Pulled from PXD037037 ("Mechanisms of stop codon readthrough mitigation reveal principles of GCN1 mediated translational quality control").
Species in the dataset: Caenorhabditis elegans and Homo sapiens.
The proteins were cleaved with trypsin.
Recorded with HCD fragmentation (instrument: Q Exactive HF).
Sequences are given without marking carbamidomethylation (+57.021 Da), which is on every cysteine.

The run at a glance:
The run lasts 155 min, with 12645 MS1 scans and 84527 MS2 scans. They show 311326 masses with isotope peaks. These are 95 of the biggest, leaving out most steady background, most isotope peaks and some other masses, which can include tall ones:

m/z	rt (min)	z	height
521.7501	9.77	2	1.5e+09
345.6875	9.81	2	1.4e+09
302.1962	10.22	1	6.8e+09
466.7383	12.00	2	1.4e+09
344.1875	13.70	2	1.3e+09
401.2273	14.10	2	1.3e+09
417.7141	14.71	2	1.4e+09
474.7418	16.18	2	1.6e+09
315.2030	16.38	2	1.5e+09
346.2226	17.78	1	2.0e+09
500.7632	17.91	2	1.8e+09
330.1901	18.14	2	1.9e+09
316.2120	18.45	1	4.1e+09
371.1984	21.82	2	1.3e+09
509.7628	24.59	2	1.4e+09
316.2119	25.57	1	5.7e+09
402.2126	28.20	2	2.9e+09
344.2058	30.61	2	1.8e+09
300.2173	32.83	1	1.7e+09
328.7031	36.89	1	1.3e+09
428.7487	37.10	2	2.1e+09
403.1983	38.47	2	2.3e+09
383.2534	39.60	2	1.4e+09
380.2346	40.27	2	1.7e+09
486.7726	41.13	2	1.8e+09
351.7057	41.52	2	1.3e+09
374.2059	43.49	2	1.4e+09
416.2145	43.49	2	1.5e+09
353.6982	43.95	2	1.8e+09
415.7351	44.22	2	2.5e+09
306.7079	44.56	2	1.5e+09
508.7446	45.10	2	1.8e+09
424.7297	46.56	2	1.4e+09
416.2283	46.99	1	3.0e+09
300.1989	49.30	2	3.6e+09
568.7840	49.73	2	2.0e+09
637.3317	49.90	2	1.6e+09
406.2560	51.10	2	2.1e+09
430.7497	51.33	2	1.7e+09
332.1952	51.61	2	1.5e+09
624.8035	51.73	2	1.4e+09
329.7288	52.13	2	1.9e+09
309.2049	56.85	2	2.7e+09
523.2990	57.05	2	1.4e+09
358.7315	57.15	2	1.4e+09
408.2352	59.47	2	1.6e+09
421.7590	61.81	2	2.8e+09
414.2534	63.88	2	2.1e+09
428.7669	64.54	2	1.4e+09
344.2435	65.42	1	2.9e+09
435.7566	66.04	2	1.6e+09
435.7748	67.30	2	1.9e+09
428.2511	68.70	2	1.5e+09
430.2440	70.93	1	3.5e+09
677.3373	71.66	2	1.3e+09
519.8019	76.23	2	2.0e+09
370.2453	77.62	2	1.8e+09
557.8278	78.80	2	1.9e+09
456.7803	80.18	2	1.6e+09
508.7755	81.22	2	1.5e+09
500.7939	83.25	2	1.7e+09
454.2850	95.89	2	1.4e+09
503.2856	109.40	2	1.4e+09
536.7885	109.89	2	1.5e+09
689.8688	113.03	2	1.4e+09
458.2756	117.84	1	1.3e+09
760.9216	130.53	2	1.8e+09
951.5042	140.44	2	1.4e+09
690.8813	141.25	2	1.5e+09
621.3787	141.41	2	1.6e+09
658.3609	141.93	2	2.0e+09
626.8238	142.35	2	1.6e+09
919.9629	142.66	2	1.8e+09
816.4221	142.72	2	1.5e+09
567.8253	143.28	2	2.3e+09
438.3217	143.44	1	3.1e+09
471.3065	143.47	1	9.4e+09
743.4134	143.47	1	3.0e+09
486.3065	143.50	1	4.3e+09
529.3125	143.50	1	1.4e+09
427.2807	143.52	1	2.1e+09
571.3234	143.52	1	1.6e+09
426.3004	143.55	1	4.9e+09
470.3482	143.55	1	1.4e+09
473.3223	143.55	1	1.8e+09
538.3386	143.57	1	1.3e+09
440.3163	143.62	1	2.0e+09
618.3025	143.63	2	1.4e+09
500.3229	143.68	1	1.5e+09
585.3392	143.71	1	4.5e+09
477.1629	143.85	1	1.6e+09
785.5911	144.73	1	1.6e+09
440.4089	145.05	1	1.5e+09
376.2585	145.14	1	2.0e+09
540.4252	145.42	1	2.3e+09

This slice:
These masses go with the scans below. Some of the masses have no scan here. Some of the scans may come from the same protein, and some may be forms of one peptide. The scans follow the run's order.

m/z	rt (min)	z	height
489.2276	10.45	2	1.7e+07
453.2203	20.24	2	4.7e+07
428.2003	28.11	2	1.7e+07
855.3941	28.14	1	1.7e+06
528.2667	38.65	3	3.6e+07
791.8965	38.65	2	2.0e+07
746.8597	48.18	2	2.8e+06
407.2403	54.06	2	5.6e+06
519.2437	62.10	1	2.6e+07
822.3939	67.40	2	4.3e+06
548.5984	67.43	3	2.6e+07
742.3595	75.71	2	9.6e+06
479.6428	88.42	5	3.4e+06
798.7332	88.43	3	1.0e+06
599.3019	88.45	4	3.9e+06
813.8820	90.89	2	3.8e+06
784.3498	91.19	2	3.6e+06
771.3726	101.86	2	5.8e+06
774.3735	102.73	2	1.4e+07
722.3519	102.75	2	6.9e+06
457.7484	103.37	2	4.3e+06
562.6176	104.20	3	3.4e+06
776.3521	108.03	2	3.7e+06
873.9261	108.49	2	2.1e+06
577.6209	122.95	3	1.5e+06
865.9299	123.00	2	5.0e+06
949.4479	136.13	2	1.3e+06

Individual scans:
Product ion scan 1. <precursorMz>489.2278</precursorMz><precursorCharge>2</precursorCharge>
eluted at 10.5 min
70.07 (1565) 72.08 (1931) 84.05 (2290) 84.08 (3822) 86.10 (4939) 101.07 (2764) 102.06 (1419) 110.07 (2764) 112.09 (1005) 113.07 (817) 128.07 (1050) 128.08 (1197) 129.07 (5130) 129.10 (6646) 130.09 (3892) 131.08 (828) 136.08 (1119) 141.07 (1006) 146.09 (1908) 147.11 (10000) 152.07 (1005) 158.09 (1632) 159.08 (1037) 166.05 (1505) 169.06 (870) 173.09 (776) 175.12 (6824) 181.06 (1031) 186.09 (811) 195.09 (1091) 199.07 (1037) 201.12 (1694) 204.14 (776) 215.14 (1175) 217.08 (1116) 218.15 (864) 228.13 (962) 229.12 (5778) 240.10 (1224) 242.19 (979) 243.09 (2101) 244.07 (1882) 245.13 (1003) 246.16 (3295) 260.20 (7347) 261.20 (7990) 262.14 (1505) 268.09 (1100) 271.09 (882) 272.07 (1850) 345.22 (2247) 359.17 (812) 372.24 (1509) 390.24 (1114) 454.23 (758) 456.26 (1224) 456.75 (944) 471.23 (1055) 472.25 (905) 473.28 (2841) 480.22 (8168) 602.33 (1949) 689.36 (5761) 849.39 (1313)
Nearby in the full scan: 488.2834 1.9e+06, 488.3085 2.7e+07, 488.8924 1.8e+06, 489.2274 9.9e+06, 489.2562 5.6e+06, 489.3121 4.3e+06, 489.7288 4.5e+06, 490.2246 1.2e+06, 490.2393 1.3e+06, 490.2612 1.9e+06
Ions assigned: y1 +R 175.12, y2 +A 246.16, y3 +V 345.22, y4 +Q 473.28, y5 +E 602.33, y6 +S 689.36, y7 +C 849.39, y1-NH3 158.09, y4-NH3 456.26, b2-H2O 271.09, b2-NH3 272.07, a1 101.07, precursor-H2O²⁺ 480.22, V immonium 72.08, E-H2O immonium 84.05, E immonium 102.06, R-NH3 immonium 112.09
Best hit: QCSEQVAR
P(correct): 99%
From: Golgi apparatus protein 1 homolog (F14E5.2, Q19459)

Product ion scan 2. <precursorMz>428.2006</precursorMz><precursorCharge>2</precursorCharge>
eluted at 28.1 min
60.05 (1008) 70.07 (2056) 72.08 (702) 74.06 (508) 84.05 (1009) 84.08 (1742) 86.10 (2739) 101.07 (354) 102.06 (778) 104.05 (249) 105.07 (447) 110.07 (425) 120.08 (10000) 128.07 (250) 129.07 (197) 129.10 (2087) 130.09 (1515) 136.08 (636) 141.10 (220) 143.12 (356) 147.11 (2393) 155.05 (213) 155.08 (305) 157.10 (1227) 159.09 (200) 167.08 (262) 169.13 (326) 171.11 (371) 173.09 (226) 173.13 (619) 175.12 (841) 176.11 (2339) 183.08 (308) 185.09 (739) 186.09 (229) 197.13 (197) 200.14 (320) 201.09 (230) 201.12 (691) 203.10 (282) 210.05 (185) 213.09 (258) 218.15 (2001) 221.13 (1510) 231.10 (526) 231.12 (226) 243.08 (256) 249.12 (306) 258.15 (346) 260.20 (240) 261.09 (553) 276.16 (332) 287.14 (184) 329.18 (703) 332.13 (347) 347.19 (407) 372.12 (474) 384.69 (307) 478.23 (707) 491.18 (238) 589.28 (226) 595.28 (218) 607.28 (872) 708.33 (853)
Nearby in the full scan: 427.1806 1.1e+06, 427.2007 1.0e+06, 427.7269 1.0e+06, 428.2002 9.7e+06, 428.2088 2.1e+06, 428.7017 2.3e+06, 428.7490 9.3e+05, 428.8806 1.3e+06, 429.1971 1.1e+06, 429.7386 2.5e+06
Ions assigned: y1 +K 147.11, y2 +A 218.15, y3 +E 347.19, y4 +M 478.23, y5 +E 607.28, y6 +T 708.33, b2 +FT 249.12, y1-H2O 129.10, y1-NH3 130.09, y2-H2O 200.14, y2-NH3 201.12, y3-H2O 329.18, a2 221.13, int(EA-CO) 173.09, int(EA-H2O) 183.08, int(EA) 201.09, int(TE-CO) 203.10, int(TE-H2O) 213.09, int(TE) 231.10, int(EM-H2O) 243.08, int(EM) 261.09, int(MEA) 332.13, int(TEME) 491.18, T immonium 74.06, E-H2O immonium 84.05, K-NH3 immonium 84.08, E immonium 102.06, M immonium 104.05, F immonium 120.08
Best hit: FTEMEAK
P(correct): 99%
From: Golgi apparatus protein 1 homolog (F14E5.2, Q19459)

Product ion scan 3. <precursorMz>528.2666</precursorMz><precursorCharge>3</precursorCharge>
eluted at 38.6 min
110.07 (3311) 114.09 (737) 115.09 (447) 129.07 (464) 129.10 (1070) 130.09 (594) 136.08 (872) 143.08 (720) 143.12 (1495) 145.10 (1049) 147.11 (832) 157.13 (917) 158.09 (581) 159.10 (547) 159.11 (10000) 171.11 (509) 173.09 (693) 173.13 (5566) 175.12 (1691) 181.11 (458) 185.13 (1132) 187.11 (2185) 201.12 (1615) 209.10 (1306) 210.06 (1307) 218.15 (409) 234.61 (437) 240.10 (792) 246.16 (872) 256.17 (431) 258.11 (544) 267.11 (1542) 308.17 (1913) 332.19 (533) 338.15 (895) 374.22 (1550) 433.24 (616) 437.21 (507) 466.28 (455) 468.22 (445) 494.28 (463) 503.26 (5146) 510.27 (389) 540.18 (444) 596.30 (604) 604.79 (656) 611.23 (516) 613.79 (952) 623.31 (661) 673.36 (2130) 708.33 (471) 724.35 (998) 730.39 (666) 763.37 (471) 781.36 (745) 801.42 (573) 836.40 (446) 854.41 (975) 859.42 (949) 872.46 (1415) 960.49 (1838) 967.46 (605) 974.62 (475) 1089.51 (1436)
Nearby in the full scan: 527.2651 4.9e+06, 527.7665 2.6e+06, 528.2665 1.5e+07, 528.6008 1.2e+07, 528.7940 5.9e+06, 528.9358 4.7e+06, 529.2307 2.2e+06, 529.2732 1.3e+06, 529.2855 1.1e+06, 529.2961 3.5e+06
Ions assigned: y1 +R 175.12, y2 +A 246.16, y3 +Q 374.22, y4 +E 503.26, y6 +GI 673.36, y8 +GE 859.42, y9 +T 960.49, y10 +E 1089.51, y11²⁺ +H 613.79, b2 +SV 187.11, b5 +VAH 494.28, b6 +E 623.31, b10 967.46, y1-NH3 158.09, y11-H2O²⁺ 604.79, b8-H2O 763.37, a2 159.11, a5 466.28, int(VA-CO) 143.12, int(VA) 171.11, int(AH-CO) 181.11, int(AH) 209.10, int(EQ-H2O) 240.10, int(EQ) 258.11, int(HE) 267.11, int(VAH) 308.17, int(AHE) 338.15, int(VAHE) 437.21, H immonium 110.07
Best hit: SVVAHETGEGIEQAR
P(correct): 99%
From: Acyl-coenzyme A oxidase acox-1.2 (acox-1.2, O62137)

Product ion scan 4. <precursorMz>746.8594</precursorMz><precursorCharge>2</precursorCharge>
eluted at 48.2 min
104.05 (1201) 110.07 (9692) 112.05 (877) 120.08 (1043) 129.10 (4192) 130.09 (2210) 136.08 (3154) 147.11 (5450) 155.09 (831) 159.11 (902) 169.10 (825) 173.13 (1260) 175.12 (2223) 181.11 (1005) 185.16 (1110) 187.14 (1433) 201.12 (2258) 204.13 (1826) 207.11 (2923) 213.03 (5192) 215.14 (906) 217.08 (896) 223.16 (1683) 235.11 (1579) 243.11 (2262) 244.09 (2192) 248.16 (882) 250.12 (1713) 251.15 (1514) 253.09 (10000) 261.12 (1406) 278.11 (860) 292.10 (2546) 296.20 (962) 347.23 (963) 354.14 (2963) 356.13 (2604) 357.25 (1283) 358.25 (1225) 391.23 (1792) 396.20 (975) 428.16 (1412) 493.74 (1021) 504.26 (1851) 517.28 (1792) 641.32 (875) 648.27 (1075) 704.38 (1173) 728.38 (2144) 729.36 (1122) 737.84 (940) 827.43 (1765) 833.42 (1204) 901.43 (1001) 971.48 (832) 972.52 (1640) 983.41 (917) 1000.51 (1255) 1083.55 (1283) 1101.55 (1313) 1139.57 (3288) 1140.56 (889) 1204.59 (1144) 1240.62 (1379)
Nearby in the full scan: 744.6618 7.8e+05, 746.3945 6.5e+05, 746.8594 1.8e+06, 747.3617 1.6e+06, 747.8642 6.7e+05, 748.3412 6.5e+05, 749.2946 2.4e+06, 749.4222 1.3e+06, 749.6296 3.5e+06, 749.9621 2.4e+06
Ions assigned: y1 +K 147.11, y3 +TV 347.23, y7 827.43, y9 +GS 971.48, y11 +PA 1139.57, y12 +T 1240.62, b2 +HD 253.09, b3 +T 354.14, b10 983.41, y1-H2O 129.10, y1-NH3 130.09, b7-H2O 648.27, H immonium 110.07, Y immonium 136.08
Best hit: HDTPAGSPYGYTVK
P(correct): 99%
From: Alpha-(1,3)-fucosyltransferase fut-1 (fut-1, G5EDR5)

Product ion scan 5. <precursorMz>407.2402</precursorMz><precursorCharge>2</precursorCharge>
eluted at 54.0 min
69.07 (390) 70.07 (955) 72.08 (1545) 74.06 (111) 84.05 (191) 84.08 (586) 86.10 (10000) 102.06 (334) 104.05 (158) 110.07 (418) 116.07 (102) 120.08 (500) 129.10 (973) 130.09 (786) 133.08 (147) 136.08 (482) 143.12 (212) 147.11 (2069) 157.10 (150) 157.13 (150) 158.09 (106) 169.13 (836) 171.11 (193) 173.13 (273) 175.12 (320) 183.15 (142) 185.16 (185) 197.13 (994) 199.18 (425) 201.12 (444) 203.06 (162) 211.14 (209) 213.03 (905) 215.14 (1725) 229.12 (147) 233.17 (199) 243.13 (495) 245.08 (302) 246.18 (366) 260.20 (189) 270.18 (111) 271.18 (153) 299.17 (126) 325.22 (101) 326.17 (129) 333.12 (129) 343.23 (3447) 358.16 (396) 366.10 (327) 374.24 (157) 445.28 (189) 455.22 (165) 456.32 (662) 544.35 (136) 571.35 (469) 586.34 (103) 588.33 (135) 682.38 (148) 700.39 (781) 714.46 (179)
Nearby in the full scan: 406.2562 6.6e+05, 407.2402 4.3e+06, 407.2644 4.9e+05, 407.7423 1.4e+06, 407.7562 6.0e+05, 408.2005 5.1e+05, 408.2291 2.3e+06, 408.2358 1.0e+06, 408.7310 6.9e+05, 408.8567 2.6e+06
Ions assigned: y1 +K 147.11, y2 +V 246.18, y3 +P 343.23, y4 +I 456.32, y5 +D 571.35, y6 +E 700.39, b2 +IE 243.13, b3 +D 358.16, y1-H2O 129.10, y1-NH3 130.09, y3-H2O 325.22, y6-H2O 682.38, a2 215.14, int(PV-CO) 169.13, int(IP-CO) 183.15, int(PV) 197.13, int(DI-CO) 201.12, int(IP) 211.14, int(DI) 229.12, int(ED) 245.08, int(DIP) 326.17, int(EDIP) 455.22, P immonium 70.07, V immonium 72.08, E-H2O immonium 84.05, K-NH3 immonium 84.08, L/I immonium 86.10, E immonium 102.06
Best hit: IEDIPVK
P(correct): 99%
From: Acyl-coenzyme A oxidase acox-1.2 (acox-1.2, O62137) (or a close relative)

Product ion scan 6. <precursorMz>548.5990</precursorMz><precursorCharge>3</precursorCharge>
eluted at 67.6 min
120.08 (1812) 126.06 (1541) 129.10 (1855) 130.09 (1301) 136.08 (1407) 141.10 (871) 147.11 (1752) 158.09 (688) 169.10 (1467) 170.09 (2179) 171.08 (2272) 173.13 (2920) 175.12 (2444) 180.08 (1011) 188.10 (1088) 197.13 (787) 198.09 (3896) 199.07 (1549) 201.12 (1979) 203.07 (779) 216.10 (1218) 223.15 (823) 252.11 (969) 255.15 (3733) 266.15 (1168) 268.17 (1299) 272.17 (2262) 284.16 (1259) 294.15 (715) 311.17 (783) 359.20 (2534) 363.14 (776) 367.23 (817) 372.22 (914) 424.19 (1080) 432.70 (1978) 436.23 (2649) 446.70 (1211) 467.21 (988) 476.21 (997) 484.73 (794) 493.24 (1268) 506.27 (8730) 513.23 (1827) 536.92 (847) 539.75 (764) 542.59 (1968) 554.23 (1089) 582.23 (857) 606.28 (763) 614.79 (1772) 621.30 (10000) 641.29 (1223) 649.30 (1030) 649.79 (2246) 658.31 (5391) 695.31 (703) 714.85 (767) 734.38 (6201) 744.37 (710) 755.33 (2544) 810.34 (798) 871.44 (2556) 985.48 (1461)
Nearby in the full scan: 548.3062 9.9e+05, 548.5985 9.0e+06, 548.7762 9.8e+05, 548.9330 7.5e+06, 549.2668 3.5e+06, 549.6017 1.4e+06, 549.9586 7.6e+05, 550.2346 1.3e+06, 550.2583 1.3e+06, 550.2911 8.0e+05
Ions assigned: y1 +R 175.12, y2 +P 272.17, y3 +S 359.20, y4 +F 506.27, y5 +D 621.30, y6 +I 734.38, y7 +H 871.44, y7²⁺ 436.23, y8 +N 985.48, y8²⁺ 493.24, y10²⁺ +DQ 614.79, y11²⁺ +S 658.31, y12²⁺ +I 714.85, b2 +QS 216.10, y1-NH3 158.09, y2-NH3 255.15, y8-NH3²⁺ 484.73, y10-NH3²⁺ 606.28, y11-H2O²⁺ 649.30, y11-NH3²⁺ 649.79, b2-H2O 198.09, b2-NH3 199.07, b3-H2O 311.17, b5-H2O 513.23, b6-H2O 641.29, b7-H2O 755.33, b8-H2O²⁺ 446.70, a2 188.10, precursor-H2O³⁺ 542.59, int(SI-CO) 173.13, int(SI) 201.12, int(SD) 203.07, int(NH) 252.11, F immonium 120.08
Best hit: QSISDQNHIDFSPR
P(correct): 99%
From: Golgi apparatus protein 1 homolog (F14E5.2, Q19459)

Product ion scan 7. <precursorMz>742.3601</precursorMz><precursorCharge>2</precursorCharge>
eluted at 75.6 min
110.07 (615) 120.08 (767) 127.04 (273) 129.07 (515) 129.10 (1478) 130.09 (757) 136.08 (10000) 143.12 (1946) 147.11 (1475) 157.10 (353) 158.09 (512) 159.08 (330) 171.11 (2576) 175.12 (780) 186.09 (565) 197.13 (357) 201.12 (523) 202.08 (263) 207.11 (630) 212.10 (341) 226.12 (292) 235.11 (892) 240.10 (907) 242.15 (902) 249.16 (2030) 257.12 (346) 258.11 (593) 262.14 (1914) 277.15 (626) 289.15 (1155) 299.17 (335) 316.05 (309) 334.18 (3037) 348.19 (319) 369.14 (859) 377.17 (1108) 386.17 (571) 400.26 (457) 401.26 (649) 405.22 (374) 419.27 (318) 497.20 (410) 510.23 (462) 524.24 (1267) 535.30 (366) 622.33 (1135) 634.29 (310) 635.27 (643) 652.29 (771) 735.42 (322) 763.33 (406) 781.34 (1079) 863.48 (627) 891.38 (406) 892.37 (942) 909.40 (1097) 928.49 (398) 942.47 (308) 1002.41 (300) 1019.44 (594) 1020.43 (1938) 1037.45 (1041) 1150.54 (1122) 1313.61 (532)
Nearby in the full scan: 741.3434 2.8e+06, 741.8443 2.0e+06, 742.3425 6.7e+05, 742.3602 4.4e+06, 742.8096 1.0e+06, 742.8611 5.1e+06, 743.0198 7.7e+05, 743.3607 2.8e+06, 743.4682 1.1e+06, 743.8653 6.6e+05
Ions assigned: y1 +K 147.11, y2 +D 262.14, y3 +D 377.17, y4 +F 524.24, y5 +Q 652.29, y6 +E 781.34, y7 +Q 909.40, y8 +Q 1037.45, y9 +L 1150.54, y10 +Y 1313.61, b2 +VA 171.11, b3 +Y 334.18, y1-H2O 129.10, y1-NH3 130.09, y5-H2O 634.29, y5-NH3 635.27, y6-H2O 763.33, y7-H2O 891.38, y7-NH3 892.37, y8-H2O 1019.44, y8-NH3 1020.43, y8-H2O²⁺ 510.23, b8-H2O 942.47, a2 143.12, int(AY-CO) 207.11, int(AY) 235.11, int(QE-H2O) 240.10, int(LQ) 242.15, int(YL-CO) 249.16, int(QQ) 257.12, int(QE) 258.11, int(YL) 277.15, int(AYL) 348.19, int(QQE) 386.17, int(YLQ) 405.22, F immonium 120.08, Y immonium 136.08
Best hit: VAYLQQEQFDDK
P(correct): 99%
From: a variant or close relative of Golgi apparatus protein 1 homolog (F14E5.2, Q19459)

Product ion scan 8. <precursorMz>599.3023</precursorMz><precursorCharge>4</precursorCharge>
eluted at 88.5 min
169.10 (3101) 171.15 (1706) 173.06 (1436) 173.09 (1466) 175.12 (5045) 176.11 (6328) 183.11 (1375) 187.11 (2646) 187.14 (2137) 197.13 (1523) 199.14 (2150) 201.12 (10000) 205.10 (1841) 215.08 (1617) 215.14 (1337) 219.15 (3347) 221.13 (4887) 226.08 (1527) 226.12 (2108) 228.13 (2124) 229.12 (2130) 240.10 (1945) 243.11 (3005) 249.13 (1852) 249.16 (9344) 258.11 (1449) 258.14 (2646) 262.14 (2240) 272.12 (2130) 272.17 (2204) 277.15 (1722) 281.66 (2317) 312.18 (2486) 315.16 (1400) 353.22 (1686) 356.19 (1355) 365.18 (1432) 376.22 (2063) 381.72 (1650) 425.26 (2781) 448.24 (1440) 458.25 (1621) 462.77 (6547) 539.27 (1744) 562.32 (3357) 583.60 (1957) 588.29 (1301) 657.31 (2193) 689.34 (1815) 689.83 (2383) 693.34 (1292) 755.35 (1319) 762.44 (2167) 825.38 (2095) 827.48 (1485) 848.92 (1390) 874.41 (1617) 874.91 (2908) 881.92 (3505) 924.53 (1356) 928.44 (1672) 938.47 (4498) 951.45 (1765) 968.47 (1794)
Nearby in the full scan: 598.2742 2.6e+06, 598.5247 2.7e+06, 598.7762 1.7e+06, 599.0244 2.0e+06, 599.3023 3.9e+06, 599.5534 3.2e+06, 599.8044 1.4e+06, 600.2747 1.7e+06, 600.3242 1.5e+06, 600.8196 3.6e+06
Ions assigned: y1 +R 175.12, y2 +H 312.18, y3 +L 425.26, y4 +H 562.32, y4²⁺ 281.66, y6 +SL 762.44, y6²⁺ 381.72, y11²⁺ 689.83, y13²⁺ +DR 825.38, y14²⁺ +I 881.92, y14³⁺ 588.29, y15²⁺ +L 938.47, b2 +YL 277.15, b16³⁺ 657.31, a2 249.16, int(LNQ) 356.19
Best hit: YLNQLIDRDNEEESLHLHR
P(correct): 99%
From: Acyl-coenzyme A oxidase acox-1.2 (acox-1.2, O62137)

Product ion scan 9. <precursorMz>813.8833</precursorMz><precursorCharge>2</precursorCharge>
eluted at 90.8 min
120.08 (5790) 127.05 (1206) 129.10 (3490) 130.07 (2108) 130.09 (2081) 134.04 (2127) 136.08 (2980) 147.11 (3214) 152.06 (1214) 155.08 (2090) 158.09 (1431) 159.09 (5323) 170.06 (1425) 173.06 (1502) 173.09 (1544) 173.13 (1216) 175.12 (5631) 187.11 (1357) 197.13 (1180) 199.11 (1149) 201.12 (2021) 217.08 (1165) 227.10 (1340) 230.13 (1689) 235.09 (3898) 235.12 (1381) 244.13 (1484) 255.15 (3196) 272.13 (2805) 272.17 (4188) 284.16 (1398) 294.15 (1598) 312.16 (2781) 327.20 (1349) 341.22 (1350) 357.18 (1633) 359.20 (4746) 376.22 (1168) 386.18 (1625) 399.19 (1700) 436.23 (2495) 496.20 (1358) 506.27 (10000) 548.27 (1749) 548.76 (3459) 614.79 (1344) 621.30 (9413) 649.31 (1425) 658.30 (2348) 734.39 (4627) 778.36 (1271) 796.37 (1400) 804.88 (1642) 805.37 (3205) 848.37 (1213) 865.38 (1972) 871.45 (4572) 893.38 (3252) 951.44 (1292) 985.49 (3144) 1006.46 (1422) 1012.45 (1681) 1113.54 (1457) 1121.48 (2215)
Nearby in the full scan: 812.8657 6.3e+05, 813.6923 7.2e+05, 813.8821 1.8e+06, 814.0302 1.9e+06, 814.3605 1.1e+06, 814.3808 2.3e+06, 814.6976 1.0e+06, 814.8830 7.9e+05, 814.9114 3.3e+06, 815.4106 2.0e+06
Against scan 6, this peptide measures about 17.02 Da lighter. The peaks in common include that scan's y4, y5, y6, y7, y7²⁺, y8, y10²⁺ and y11²⁺.
Ions assigned: y1 +R 175.12, y2 +P 272.17, y3 +S 359.20, y4 +F 506.27, y5 +D 621.30, y6 +I 734.39, y7 +H 871.45, y7²⁺ 436.23, y8 +N 985.49, y9 +Q 1113.54, y10²⁺ +D 614.79, y11²⁺ +S 658.30, b3 +(-17.03)-QSI 312.16, b4 +S 399.19, b8 893.38, b9 +I 1006.46, b10 +D 1121.48, y1-NH3 158.09, y2-NH3 255.15, y9-H2O²⁺ 548.27, y9-NH3²⁺ 548.76, y11-H2O²⁺ 649.31, b3-H2O 294.15, b5-H2O 496.20, a3 284.16, a8 865.38, precursor-H2O²⁺ 804.88, precursor-NH3²⁺ 805.37, int(SI-CO) 173.13, int(SI) 201.12, F immonium 120.08
Best hit: (-17.03)-QSISDQNHIDFSPR
P(correct): 99%
From: Golgi apparatus protein 1 homolog (F14E5.2, Q19459)

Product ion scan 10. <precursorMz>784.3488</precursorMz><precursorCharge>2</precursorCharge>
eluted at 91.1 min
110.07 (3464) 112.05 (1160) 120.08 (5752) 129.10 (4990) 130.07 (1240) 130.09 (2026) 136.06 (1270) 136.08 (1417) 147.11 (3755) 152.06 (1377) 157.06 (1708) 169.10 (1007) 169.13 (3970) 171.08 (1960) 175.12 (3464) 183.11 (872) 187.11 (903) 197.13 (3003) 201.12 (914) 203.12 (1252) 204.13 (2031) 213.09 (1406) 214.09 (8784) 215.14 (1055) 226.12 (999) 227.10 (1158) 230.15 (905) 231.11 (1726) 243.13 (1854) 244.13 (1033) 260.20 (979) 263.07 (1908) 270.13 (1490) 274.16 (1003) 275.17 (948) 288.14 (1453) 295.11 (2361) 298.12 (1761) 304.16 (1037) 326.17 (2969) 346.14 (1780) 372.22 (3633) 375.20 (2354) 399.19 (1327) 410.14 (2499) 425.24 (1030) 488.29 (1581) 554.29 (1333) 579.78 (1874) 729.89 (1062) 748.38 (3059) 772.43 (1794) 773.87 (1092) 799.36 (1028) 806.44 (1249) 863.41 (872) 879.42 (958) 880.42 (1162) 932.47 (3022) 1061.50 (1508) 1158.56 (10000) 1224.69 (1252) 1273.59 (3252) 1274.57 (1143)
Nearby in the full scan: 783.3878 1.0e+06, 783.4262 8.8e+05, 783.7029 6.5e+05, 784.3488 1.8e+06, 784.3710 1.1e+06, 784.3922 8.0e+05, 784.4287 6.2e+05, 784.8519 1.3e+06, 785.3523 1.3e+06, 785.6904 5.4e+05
Ions assigned: y1 +R 175.12, y2 +E 304.16, y3 +A 375.20, y4 +L 488.29, y7 +GNL 772.43, y8 +C 932.47, y9 +E 1061.50, y10 +P 1158.56, y10²⁺ 579.78, y11 +D 1273.59, b2 +FM(+15.99) 295.11, b3 +D 410.14, b2-CH4SO 231.11, b3-CH4SO 346.14, F immonium 120.08
Best hit: FM(+15.99)DPECGNLLAER
P(correct): 99%
From: Golgi apparatus protein 1 homolog (F14E5.2, Q19459)

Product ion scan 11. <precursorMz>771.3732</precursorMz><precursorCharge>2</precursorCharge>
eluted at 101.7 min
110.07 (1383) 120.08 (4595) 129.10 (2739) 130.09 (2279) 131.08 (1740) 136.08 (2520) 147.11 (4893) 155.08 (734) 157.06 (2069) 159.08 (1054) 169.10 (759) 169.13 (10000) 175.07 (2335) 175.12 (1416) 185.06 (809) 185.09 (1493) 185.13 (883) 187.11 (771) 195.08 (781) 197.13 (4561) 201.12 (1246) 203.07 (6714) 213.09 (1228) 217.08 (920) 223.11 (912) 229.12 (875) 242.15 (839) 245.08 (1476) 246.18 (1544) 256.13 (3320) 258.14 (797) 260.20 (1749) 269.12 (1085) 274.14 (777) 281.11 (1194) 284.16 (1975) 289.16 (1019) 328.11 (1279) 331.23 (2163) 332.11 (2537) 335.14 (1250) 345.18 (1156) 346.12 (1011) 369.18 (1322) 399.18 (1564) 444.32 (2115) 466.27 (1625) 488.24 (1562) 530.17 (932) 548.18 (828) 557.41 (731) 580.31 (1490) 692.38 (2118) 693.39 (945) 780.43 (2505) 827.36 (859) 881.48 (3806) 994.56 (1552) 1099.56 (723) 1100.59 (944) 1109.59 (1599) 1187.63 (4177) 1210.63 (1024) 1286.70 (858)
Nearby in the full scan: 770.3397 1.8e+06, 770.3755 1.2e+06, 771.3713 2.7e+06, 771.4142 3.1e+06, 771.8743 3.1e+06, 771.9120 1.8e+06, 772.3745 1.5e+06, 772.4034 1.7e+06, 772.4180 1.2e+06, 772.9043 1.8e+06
Ions assigned: y1 +K 147.11, y2 +V 246.18, y4 +GY 466.27, y5 +N 580.31, y6 +L 693.39, y7 +S 780.43, y8 +T 881.48, y9 +L 994.56, y10 +D 1109.59, y11 +T 1210.63, b2 +SD 203.07, b3 +E 332.11, b5 +TD 548.18, y1-H2O 129.10, y1-NH3 130.09, b2-H2O 185.06, b5-H2O 530.17, a2 175.07, int(DET-H2O) 328.11, int(NGY) 335.14, int(DET) 346.12, Y immonium 136.08
Best hit: SDETDLTSLNGYVK
P(correct): 99%
From: Acyl-coenzyme A oxidase acox-1.2 (acox-1.2, O62137)
Likely also present: SAPVSDQDNAILALK/2 at m/z 771.41, with b2 159.08, b3 256.13, y2 260.20, y3 331.23, y4 444.32, y5 557.41, y11 1187.63, y12 1286.70

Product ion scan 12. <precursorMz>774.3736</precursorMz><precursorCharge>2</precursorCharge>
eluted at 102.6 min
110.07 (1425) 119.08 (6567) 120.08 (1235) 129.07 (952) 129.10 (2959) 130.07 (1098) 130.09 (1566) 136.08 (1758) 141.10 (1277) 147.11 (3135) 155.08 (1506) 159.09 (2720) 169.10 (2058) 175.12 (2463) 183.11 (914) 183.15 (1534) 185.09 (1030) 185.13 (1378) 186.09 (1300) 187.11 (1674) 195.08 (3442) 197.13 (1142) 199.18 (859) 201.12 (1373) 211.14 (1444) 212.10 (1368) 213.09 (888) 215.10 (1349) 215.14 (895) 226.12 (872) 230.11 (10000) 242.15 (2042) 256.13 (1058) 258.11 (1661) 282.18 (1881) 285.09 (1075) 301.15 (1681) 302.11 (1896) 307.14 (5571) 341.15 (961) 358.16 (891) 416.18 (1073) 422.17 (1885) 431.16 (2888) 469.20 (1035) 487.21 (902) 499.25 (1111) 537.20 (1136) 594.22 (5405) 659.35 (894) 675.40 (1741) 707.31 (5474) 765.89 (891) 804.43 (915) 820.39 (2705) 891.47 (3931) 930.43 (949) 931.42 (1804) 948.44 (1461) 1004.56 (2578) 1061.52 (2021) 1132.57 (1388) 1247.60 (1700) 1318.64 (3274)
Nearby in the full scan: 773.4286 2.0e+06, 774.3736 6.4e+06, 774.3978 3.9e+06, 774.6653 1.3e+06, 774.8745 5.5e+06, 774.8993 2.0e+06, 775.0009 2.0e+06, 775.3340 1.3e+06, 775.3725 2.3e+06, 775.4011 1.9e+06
Ions assigned: y1 +K 147.11, y2 +C 307.14, y3 +D 422.17, y4 +D 537.20, y5 +G 594.22, y6 +L 707.31, y7 +I 820.39, y8 +Q 948.44, y9 +L 1061.52, y10 +A 1132.57, y11 +D 1247.60, y12 +A 1318.64, b2 +TQ 230.11, b3 +A 301.15, b4 +D 416.18, b5 +A 487.21, y1-H2O 129.10, y1-NH3 130.09, y8-H2O 930.43, y8-NH3 931.42, b2-H2O 212.10, b2-NH3 213.09, b5-H2O 469.20, int(AL) 185.13, int(LQ) 242.15, int(ADA) 258.11
Best hit: TQADALQILGDDCK
P(correct): 99%
From: Golgi apparatus protein 1 homolog (F14E5.2, Q19459)

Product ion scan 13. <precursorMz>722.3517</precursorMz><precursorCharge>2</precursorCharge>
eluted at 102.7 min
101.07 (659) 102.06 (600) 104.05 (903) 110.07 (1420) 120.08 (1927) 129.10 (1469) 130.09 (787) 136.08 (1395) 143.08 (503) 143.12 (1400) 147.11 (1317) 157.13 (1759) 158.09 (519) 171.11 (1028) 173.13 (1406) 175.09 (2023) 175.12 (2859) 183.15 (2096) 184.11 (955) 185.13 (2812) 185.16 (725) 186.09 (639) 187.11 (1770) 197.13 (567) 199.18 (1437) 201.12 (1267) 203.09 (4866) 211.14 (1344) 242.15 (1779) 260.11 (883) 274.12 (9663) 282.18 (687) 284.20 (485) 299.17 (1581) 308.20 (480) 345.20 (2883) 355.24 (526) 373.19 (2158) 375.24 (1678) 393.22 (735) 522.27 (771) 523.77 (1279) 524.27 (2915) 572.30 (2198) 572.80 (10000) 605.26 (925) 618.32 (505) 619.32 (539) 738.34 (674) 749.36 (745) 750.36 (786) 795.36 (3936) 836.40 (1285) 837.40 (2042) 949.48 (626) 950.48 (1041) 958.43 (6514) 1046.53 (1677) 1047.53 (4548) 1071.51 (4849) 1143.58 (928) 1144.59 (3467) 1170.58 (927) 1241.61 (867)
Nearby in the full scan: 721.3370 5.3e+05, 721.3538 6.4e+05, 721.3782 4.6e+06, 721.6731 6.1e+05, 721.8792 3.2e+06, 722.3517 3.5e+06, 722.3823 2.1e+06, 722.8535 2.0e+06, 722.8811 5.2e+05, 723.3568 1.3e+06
Ions assigned: y1 +R 175.12, y3 +FA 393.22, y4 +E 522.27, y6 +SE 738.34, y7 +G 795.36, y8 +Y 958.43, y9 +I 1071.51, y10 +V 1170.58, y11 +A 1241.61, b2 +MA 203.09, b3 +A 274.12, b4 +V 373.19, y1-NH3 158.09, a2 175.09, a4 345.20, int(AAV) 242.15, int(AVI) 284.20, int(AAVI) 355.24, E immonium 102.06, M immonium 104.05, F immonium 120.08, Y immonium 136.08
Best hit: MAAVIYGSEEFAR
P(correct): 99%
From: Acyl-coenzyme A oxidase acox-1.2 (acox-1.2, O62137)

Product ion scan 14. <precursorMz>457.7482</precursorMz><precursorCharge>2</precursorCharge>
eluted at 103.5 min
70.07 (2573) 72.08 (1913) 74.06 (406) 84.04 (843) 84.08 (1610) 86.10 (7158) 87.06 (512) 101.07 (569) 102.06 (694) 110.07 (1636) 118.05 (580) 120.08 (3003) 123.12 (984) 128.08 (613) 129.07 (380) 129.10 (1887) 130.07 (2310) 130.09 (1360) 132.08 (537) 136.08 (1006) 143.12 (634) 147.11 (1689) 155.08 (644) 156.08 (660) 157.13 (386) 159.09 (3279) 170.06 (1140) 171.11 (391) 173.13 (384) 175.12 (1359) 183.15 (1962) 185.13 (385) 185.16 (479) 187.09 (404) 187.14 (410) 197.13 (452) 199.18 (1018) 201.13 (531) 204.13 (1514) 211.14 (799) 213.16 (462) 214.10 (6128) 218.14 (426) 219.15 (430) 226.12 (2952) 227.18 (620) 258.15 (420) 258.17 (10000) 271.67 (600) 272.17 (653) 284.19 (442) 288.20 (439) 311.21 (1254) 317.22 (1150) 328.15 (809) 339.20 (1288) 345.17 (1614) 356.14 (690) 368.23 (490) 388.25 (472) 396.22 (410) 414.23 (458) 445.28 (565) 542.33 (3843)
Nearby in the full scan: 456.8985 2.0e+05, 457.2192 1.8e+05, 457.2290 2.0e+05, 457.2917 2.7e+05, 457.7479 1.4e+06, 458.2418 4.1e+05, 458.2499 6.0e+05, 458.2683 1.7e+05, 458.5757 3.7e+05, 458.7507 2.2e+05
Ions assigned: y1 +K 147.11, y2 +G 204.13, y3 +L 317.22, y4 +A 388.25, y5 +G 445.28, y6 +P 542.33, y6²⁺ 271.67, y1-H2O 129.10, y1-NH3 130.09, a2 345.17, int(PGA) 226.12, int(PGAL) 339.20, int(PGALG) 396.22, P immonium 70.07, K-NH3 immonium 84.08, L/I immonium 86.10, W immonium 159.09
Best hit: WWPGALGK
P(correct): 99%
From: Acyl-coenzyme A oxidase acox-1.2 (acox-1.2, O62137) (or a close relative)

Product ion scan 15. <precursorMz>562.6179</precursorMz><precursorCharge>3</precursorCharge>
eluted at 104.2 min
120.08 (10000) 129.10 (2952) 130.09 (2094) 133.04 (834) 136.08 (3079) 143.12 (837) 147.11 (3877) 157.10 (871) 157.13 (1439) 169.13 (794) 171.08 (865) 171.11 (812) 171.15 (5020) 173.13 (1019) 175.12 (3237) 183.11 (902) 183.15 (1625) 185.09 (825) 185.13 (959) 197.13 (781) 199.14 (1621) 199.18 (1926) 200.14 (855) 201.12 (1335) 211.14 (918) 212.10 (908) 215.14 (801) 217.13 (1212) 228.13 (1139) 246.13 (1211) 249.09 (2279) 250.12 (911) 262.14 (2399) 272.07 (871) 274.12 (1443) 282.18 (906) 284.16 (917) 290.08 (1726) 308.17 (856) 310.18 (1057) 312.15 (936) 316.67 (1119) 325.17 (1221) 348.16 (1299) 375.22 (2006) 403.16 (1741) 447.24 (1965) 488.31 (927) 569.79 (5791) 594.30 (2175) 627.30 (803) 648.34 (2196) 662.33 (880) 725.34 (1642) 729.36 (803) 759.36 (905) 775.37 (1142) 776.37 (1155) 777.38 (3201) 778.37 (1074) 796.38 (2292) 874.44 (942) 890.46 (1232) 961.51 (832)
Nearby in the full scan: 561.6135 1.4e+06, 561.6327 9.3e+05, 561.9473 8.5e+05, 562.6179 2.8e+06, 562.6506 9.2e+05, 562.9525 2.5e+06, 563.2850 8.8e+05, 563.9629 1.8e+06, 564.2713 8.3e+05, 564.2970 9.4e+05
Ions assigned: y1 +K 147.11, y2 +D 262.14, y3 +L 375.22, y4 +I 488.31, y5 +C 648.34, y6 +E 777.38, y7 +L 890.46, y8 +A 961.51, b2 +VA 171.11, b3 +H 308.17, b6 +TQG 594.30, b7 +M 725.34, b8 +A 796.38, y1-H2O 129.10, y1-NH3 130.09, y6-H2O 759.36, b8-H2O 778.37, a2 143.12, int(LEC) 403.16, C(cam) immonium 133.04
Best hit: VAHTQGMALECILDK
P(correct): 99%
From: Golgi apparatus protein 1 homolog (F14E5.2, Q19459)

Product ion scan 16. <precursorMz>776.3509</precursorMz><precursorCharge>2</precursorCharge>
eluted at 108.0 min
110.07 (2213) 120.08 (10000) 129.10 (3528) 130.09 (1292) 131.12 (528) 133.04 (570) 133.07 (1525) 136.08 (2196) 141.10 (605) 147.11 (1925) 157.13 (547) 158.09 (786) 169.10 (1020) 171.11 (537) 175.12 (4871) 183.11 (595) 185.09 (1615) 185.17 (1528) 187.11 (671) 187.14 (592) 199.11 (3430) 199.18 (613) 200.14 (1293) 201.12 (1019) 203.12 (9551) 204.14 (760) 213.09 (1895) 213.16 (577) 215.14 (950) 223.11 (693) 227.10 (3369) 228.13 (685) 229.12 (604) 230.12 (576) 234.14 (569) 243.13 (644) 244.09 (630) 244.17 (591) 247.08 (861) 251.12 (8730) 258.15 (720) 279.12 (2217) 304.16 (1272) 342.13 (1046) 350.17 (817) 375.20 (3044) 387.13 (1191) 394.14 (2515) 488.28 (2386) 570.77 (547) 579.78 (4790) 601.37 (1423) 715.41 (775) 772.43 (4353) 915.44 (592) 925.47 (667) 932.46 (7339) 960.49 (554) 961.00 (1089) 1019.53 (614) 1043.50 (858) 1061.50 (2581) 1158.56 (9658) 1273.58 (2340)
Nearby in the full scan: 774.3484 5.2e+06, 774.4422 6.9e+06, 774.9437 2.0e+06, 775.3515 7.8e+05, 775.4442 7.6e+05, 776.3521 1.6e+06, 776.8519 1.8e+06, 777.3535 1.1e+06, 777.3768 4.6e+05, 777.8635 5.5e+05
Relative to scan 10, the neutral mass is about 16.00 Da lighter. Shared peaks include that scan's y3, y4, y7, y8, y9, y10, y10²⁺ and y11. Moved by the same mass: that scan's b2 to 279.12, b3 to 394.14.
Ions assigned: y1 +R 175.12, y2 +E 304.16, y3 +A 375.20, y4 +L 488.28, y5 +L 601.37, y6 +N 715.41, y7 +G 772.43, y8 +C 932.46, y9 +E 1061.50, y10 +P 1158.56, y10²⁺ 579.78, y11 +D 1273.58, b2 +FM 279.12, b3 +D 394.14, y1-NH3 158.09, y8-NH3 915.44, y9-H2O 1043.50, y10-H2O²⁺ 570.77, a2 251.12, int(DP-CO) 185.09, int(PE-CO) 199.11, int(NL-CO) 200.14, int(DP) 213.09, int(PE) 227.10, int(NL) 228.13, int(MD) 247.08, int(DPE) 342.13, int(PEC) 387.13, F immonium 120.08, C(cam) immonium 133.04
Best hit: FMDPECGNLLAER
P(correct): 99%
From: Golgi apparatus protein 1 homolog (F14E5.2, Q19459)

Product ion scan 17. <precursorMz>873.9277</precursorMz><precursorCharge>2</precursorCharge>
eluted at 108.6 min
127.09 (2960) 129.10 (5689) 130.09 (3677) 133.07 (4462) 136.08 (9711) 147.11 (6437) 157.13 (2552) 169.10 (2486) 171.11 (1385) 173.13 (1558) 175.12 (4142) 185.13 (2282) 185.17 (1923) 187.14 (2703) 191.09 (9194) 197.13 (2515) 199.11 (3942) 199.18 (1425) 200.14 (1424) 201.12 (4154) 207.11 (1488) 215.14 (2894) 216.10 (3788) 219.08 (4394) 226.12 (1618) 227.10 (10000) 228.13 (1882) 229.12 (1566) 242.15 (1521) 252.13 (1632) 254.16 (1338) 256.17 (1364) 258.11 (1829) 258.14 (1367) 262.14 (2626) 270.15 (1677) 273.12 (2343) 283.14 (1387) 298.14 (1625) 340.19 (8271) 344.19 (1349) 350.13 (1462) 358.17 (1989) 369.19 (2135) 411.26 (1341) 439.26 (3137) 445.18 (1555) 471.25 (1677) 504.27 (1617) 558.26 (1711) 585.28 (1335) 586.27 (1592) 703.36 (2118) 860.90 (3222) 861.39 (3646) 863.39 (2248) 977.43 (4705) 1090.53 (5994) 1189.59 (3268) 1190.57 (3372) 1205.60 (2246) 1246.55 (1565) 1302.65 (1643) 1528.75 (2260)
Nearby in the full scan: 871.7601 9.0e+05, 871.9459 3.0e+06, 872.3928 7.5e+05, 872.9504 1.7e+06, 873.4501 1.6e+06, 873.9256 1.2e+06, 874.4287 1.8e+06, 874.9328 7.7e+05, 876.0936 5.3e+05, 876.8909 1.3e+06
Ions assigned: y1 +K 147.11, y2 +D 262.14, y4 +EI 504.27, y6 +AQ 703.36, y7 +C 863.39, y8 +N 977.43, y9 +L 1090.53, y10 +V 1189.59, y11 +L 1302.65, y13 +PE 1528.75, b2 +M(+15.99)A 219.08, b4 +PE 445.18, b5 +L 558.26, y1-H2O 129.10, y1-NH3 130.09, b3-CH4SO 252.13, a2 191.09, int(APE) 298.14, int(PEL) 340.19, int(PELV) 439.26
Best hit: M(+15.99)APELVLNCAQEIDK
P(correct): 99%
From: Golgi apparatus protein 1 homolog (F14E5.2, Q19459)

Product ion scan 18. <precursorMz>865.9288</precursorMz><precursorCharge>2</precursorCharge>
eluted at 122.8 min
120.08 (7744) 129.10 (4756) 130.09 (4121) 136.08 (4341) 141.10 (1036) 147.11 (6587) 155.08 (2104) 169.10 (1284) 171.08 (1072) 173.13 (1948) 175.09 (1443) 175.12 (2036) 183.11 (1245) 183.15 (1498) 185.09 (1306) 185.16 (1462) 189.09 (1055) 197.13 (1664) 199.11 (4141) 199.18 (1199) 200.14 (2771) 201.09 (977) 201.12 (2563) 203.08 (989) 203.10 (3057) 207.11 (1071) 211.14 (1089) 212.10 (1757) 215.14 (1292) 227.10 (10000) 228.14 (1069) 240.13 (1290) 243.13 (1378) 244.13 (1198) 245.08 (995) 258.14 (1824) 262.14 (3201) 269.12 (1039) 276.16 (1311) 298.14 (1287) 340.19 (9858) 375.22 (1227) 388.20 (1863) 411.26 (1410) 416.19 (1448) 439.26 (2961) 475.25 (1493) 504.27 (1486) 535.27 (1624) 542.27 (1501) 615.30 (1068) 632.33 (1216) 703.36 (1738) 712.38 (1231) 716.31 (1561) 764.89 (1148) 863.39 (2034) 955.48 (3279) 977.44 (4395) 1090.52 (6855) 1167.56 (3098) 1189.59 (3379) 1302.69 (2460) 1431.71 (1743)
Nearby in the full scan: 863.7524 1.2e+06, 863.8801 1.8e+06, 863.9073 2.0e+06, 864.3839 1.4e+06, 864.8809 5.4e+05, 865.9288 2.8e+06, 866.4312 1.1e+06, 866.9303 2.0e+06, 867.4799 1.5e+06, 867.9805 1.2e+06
Compared with scan 17, the neutral mass is about 16.00 Da lighter. Shared peaks include scan 17's y1, y2, y4, y6, y7, y8, y9 and y10. Moved by the same mass: that scan's b2 to 203.08, b5 to 542.27.
Ions assigned: y1 +K 147.11, y2 +D 262.14, y3 +I 375.22, y4 +E 504.27, y5 +Q 632.33, y6 +A 703.36, y7 +C 863.39, y8 +N 977.44, y9 +L 1090.52, y10 +V 1189.59, y11 +L 1302.69, y12 +E 1431.71, y13²⁺ +P 764.89, b2 +MA 203.08, b5 +PEL 542.27, y1-H2O 129.10, y1-NH3 130.09, y2-H2O 244.13, y5-NH3 615.30, a2 175.09, int(APE) 298.14, int(PEL) 340.19, int(PELV) 439.26
Best hit: MAPELVLNCAQEIDK
P(correct): 99%
From: Golgi apparatus protein 1 homolog (F14E5.2, Q19459)

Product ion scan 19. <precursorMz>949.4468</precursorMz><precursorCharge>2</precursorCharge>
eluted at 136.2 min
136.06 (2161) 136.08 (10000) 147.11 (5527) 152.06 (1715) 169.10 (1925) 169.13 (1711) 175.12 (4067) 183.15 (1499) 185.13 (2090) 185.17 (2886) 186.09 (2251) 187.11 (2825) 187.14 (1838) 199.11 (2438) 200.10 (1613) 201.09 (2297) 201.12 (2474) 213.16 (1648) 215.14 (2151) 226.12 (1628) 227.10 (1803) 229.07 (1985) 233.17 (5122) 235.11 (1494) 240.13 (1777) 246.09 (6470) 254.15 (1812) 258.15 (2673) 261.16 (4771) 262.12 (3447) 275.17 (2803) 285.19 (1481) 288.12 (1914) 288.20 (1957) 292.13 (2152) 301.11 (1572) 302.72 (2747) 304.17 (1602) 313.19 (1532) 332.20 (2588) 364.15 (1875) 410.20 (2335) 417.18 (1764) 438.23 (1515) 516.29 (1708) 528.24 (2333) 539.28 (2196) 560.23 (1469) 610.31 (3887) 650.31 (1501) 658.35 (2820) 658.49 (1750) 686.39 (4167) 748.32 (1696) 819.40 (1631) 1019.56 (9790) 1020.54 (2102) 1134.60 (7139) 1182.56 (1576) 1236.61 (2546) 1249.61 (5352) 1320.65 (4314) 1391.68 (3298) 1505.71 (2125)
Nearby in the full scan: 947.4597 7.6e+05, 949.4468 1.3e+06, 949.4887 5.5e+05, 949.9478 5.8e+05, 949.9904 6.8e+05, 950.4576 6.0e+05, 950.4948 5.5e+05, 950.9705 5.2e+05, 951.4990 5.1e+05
Ions assigned: y1 +R 175.12, y2 +L 288.20, y4 +NN 516.29, y6 +GL 686.39, y9 +GYL 1019.56, y10 +N(+0.98) 1134.60, y11 +D 1249.61, y12 +A 1320.65, y13 +A 1391.68, y14 +N 1505.71, b2 +MN 246.09, b2-NH3 229.07, b5-H2O 560.23, Y immonium 136.08
Best hit: MNFNAADN(+0.98)GYLGLNNLR
P(correct): 98%
From: Acyl-coenzyme A oxidase acox-1.2 (acox-1.2, O62137)

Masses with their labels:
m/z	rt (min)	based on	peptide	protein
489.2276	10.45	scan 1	QCSEQVAR	F14E5.2
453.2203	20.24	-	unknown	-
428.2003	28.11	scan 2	FTEMEAK	F14E5.2
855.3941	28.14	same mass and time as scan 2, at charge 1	FTEMEAK	F14E5.2
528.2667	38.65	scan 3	SVVAHETGEGIEQAR	acox-1.2
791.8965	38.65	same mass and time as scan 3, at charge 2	SVVAHETGEGIEQAR	acox-1.2
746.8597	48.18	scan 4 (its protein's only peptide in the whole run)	HDTPAGSPYGYTVK	fut-1 (rests on one peptide)
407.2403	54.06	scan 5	IEDIPVK	acox-1.2 (or a close relative)
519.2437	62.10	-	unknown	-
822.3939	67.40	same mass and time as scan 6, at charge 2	QSISDQNHIDFSPR	F14E5.2
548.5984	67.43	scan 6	QSISDQNHIDFSPR	F14E5.2
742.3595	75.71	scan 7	VAYLQQEQFDDK	a variant or close relative of F14E5.2
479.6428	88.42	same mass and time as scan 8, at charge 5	YLNQLIDRDNEEESLHLHR	acox-1.2
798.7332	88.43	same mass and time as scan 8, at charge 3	YLNQLIDRDNEEESLHLHR	acox-1.2
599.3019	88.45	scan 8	YLNQLIDRDNEEESLHLHR	acox-1.2
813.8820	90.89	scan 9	(-17.03)-QSISDQNHIDFSPR	F14E5.2
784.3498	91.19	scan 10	FM(+15.99)DPECGNLLAER	F14E5.2
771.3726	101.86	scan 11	SDETDLTSLNGYVK	acox-1.2
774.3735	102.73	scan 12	TQADALQILGDDCK	F14E5.2
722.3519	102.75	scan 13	MAAVIYGSEEFAR	acox-1.2
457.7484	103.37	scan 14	WWPGALGK	acox-1.2 (or a close relative)
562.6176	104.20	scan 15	VAHTQGMALECILDK	F14E5.2
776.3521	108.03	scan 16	FMDPECGNLLAER	F14E5.2
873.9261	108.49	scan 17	M(+15.99)APELVLNCAQEIDK	F14E5.2
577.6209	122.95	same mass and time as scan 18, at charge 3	MAPELVLNCAQEIDK	F14E5.2
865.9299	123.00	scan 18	MAPELVLNCAQEIDK	F14E5.2
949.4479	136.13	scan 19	MNFNAADN(+0.98)GYLGLNNLR	acox-1.2

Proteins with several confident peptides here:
- Scans 1, 2, 6, 7, 9, 10, 12, 15, 16, 17 and 18: 8 peptides of Golgi apparatus protein 1 homolog (F14E5.2, Q19459) or of its close relatives.
- Scans 3, 5, 8, 11, 13, 14 and 19: 7 peptides of Acyl-coenzyme A oxidase acox-1.2 (acox-1.2, O62137). These scans cover residues 28-40, 83-101, 186-193, 241-257, 390-404, 472-485 and 546-552 of its 661 residues. 2 of the peptides could also come from a close relative.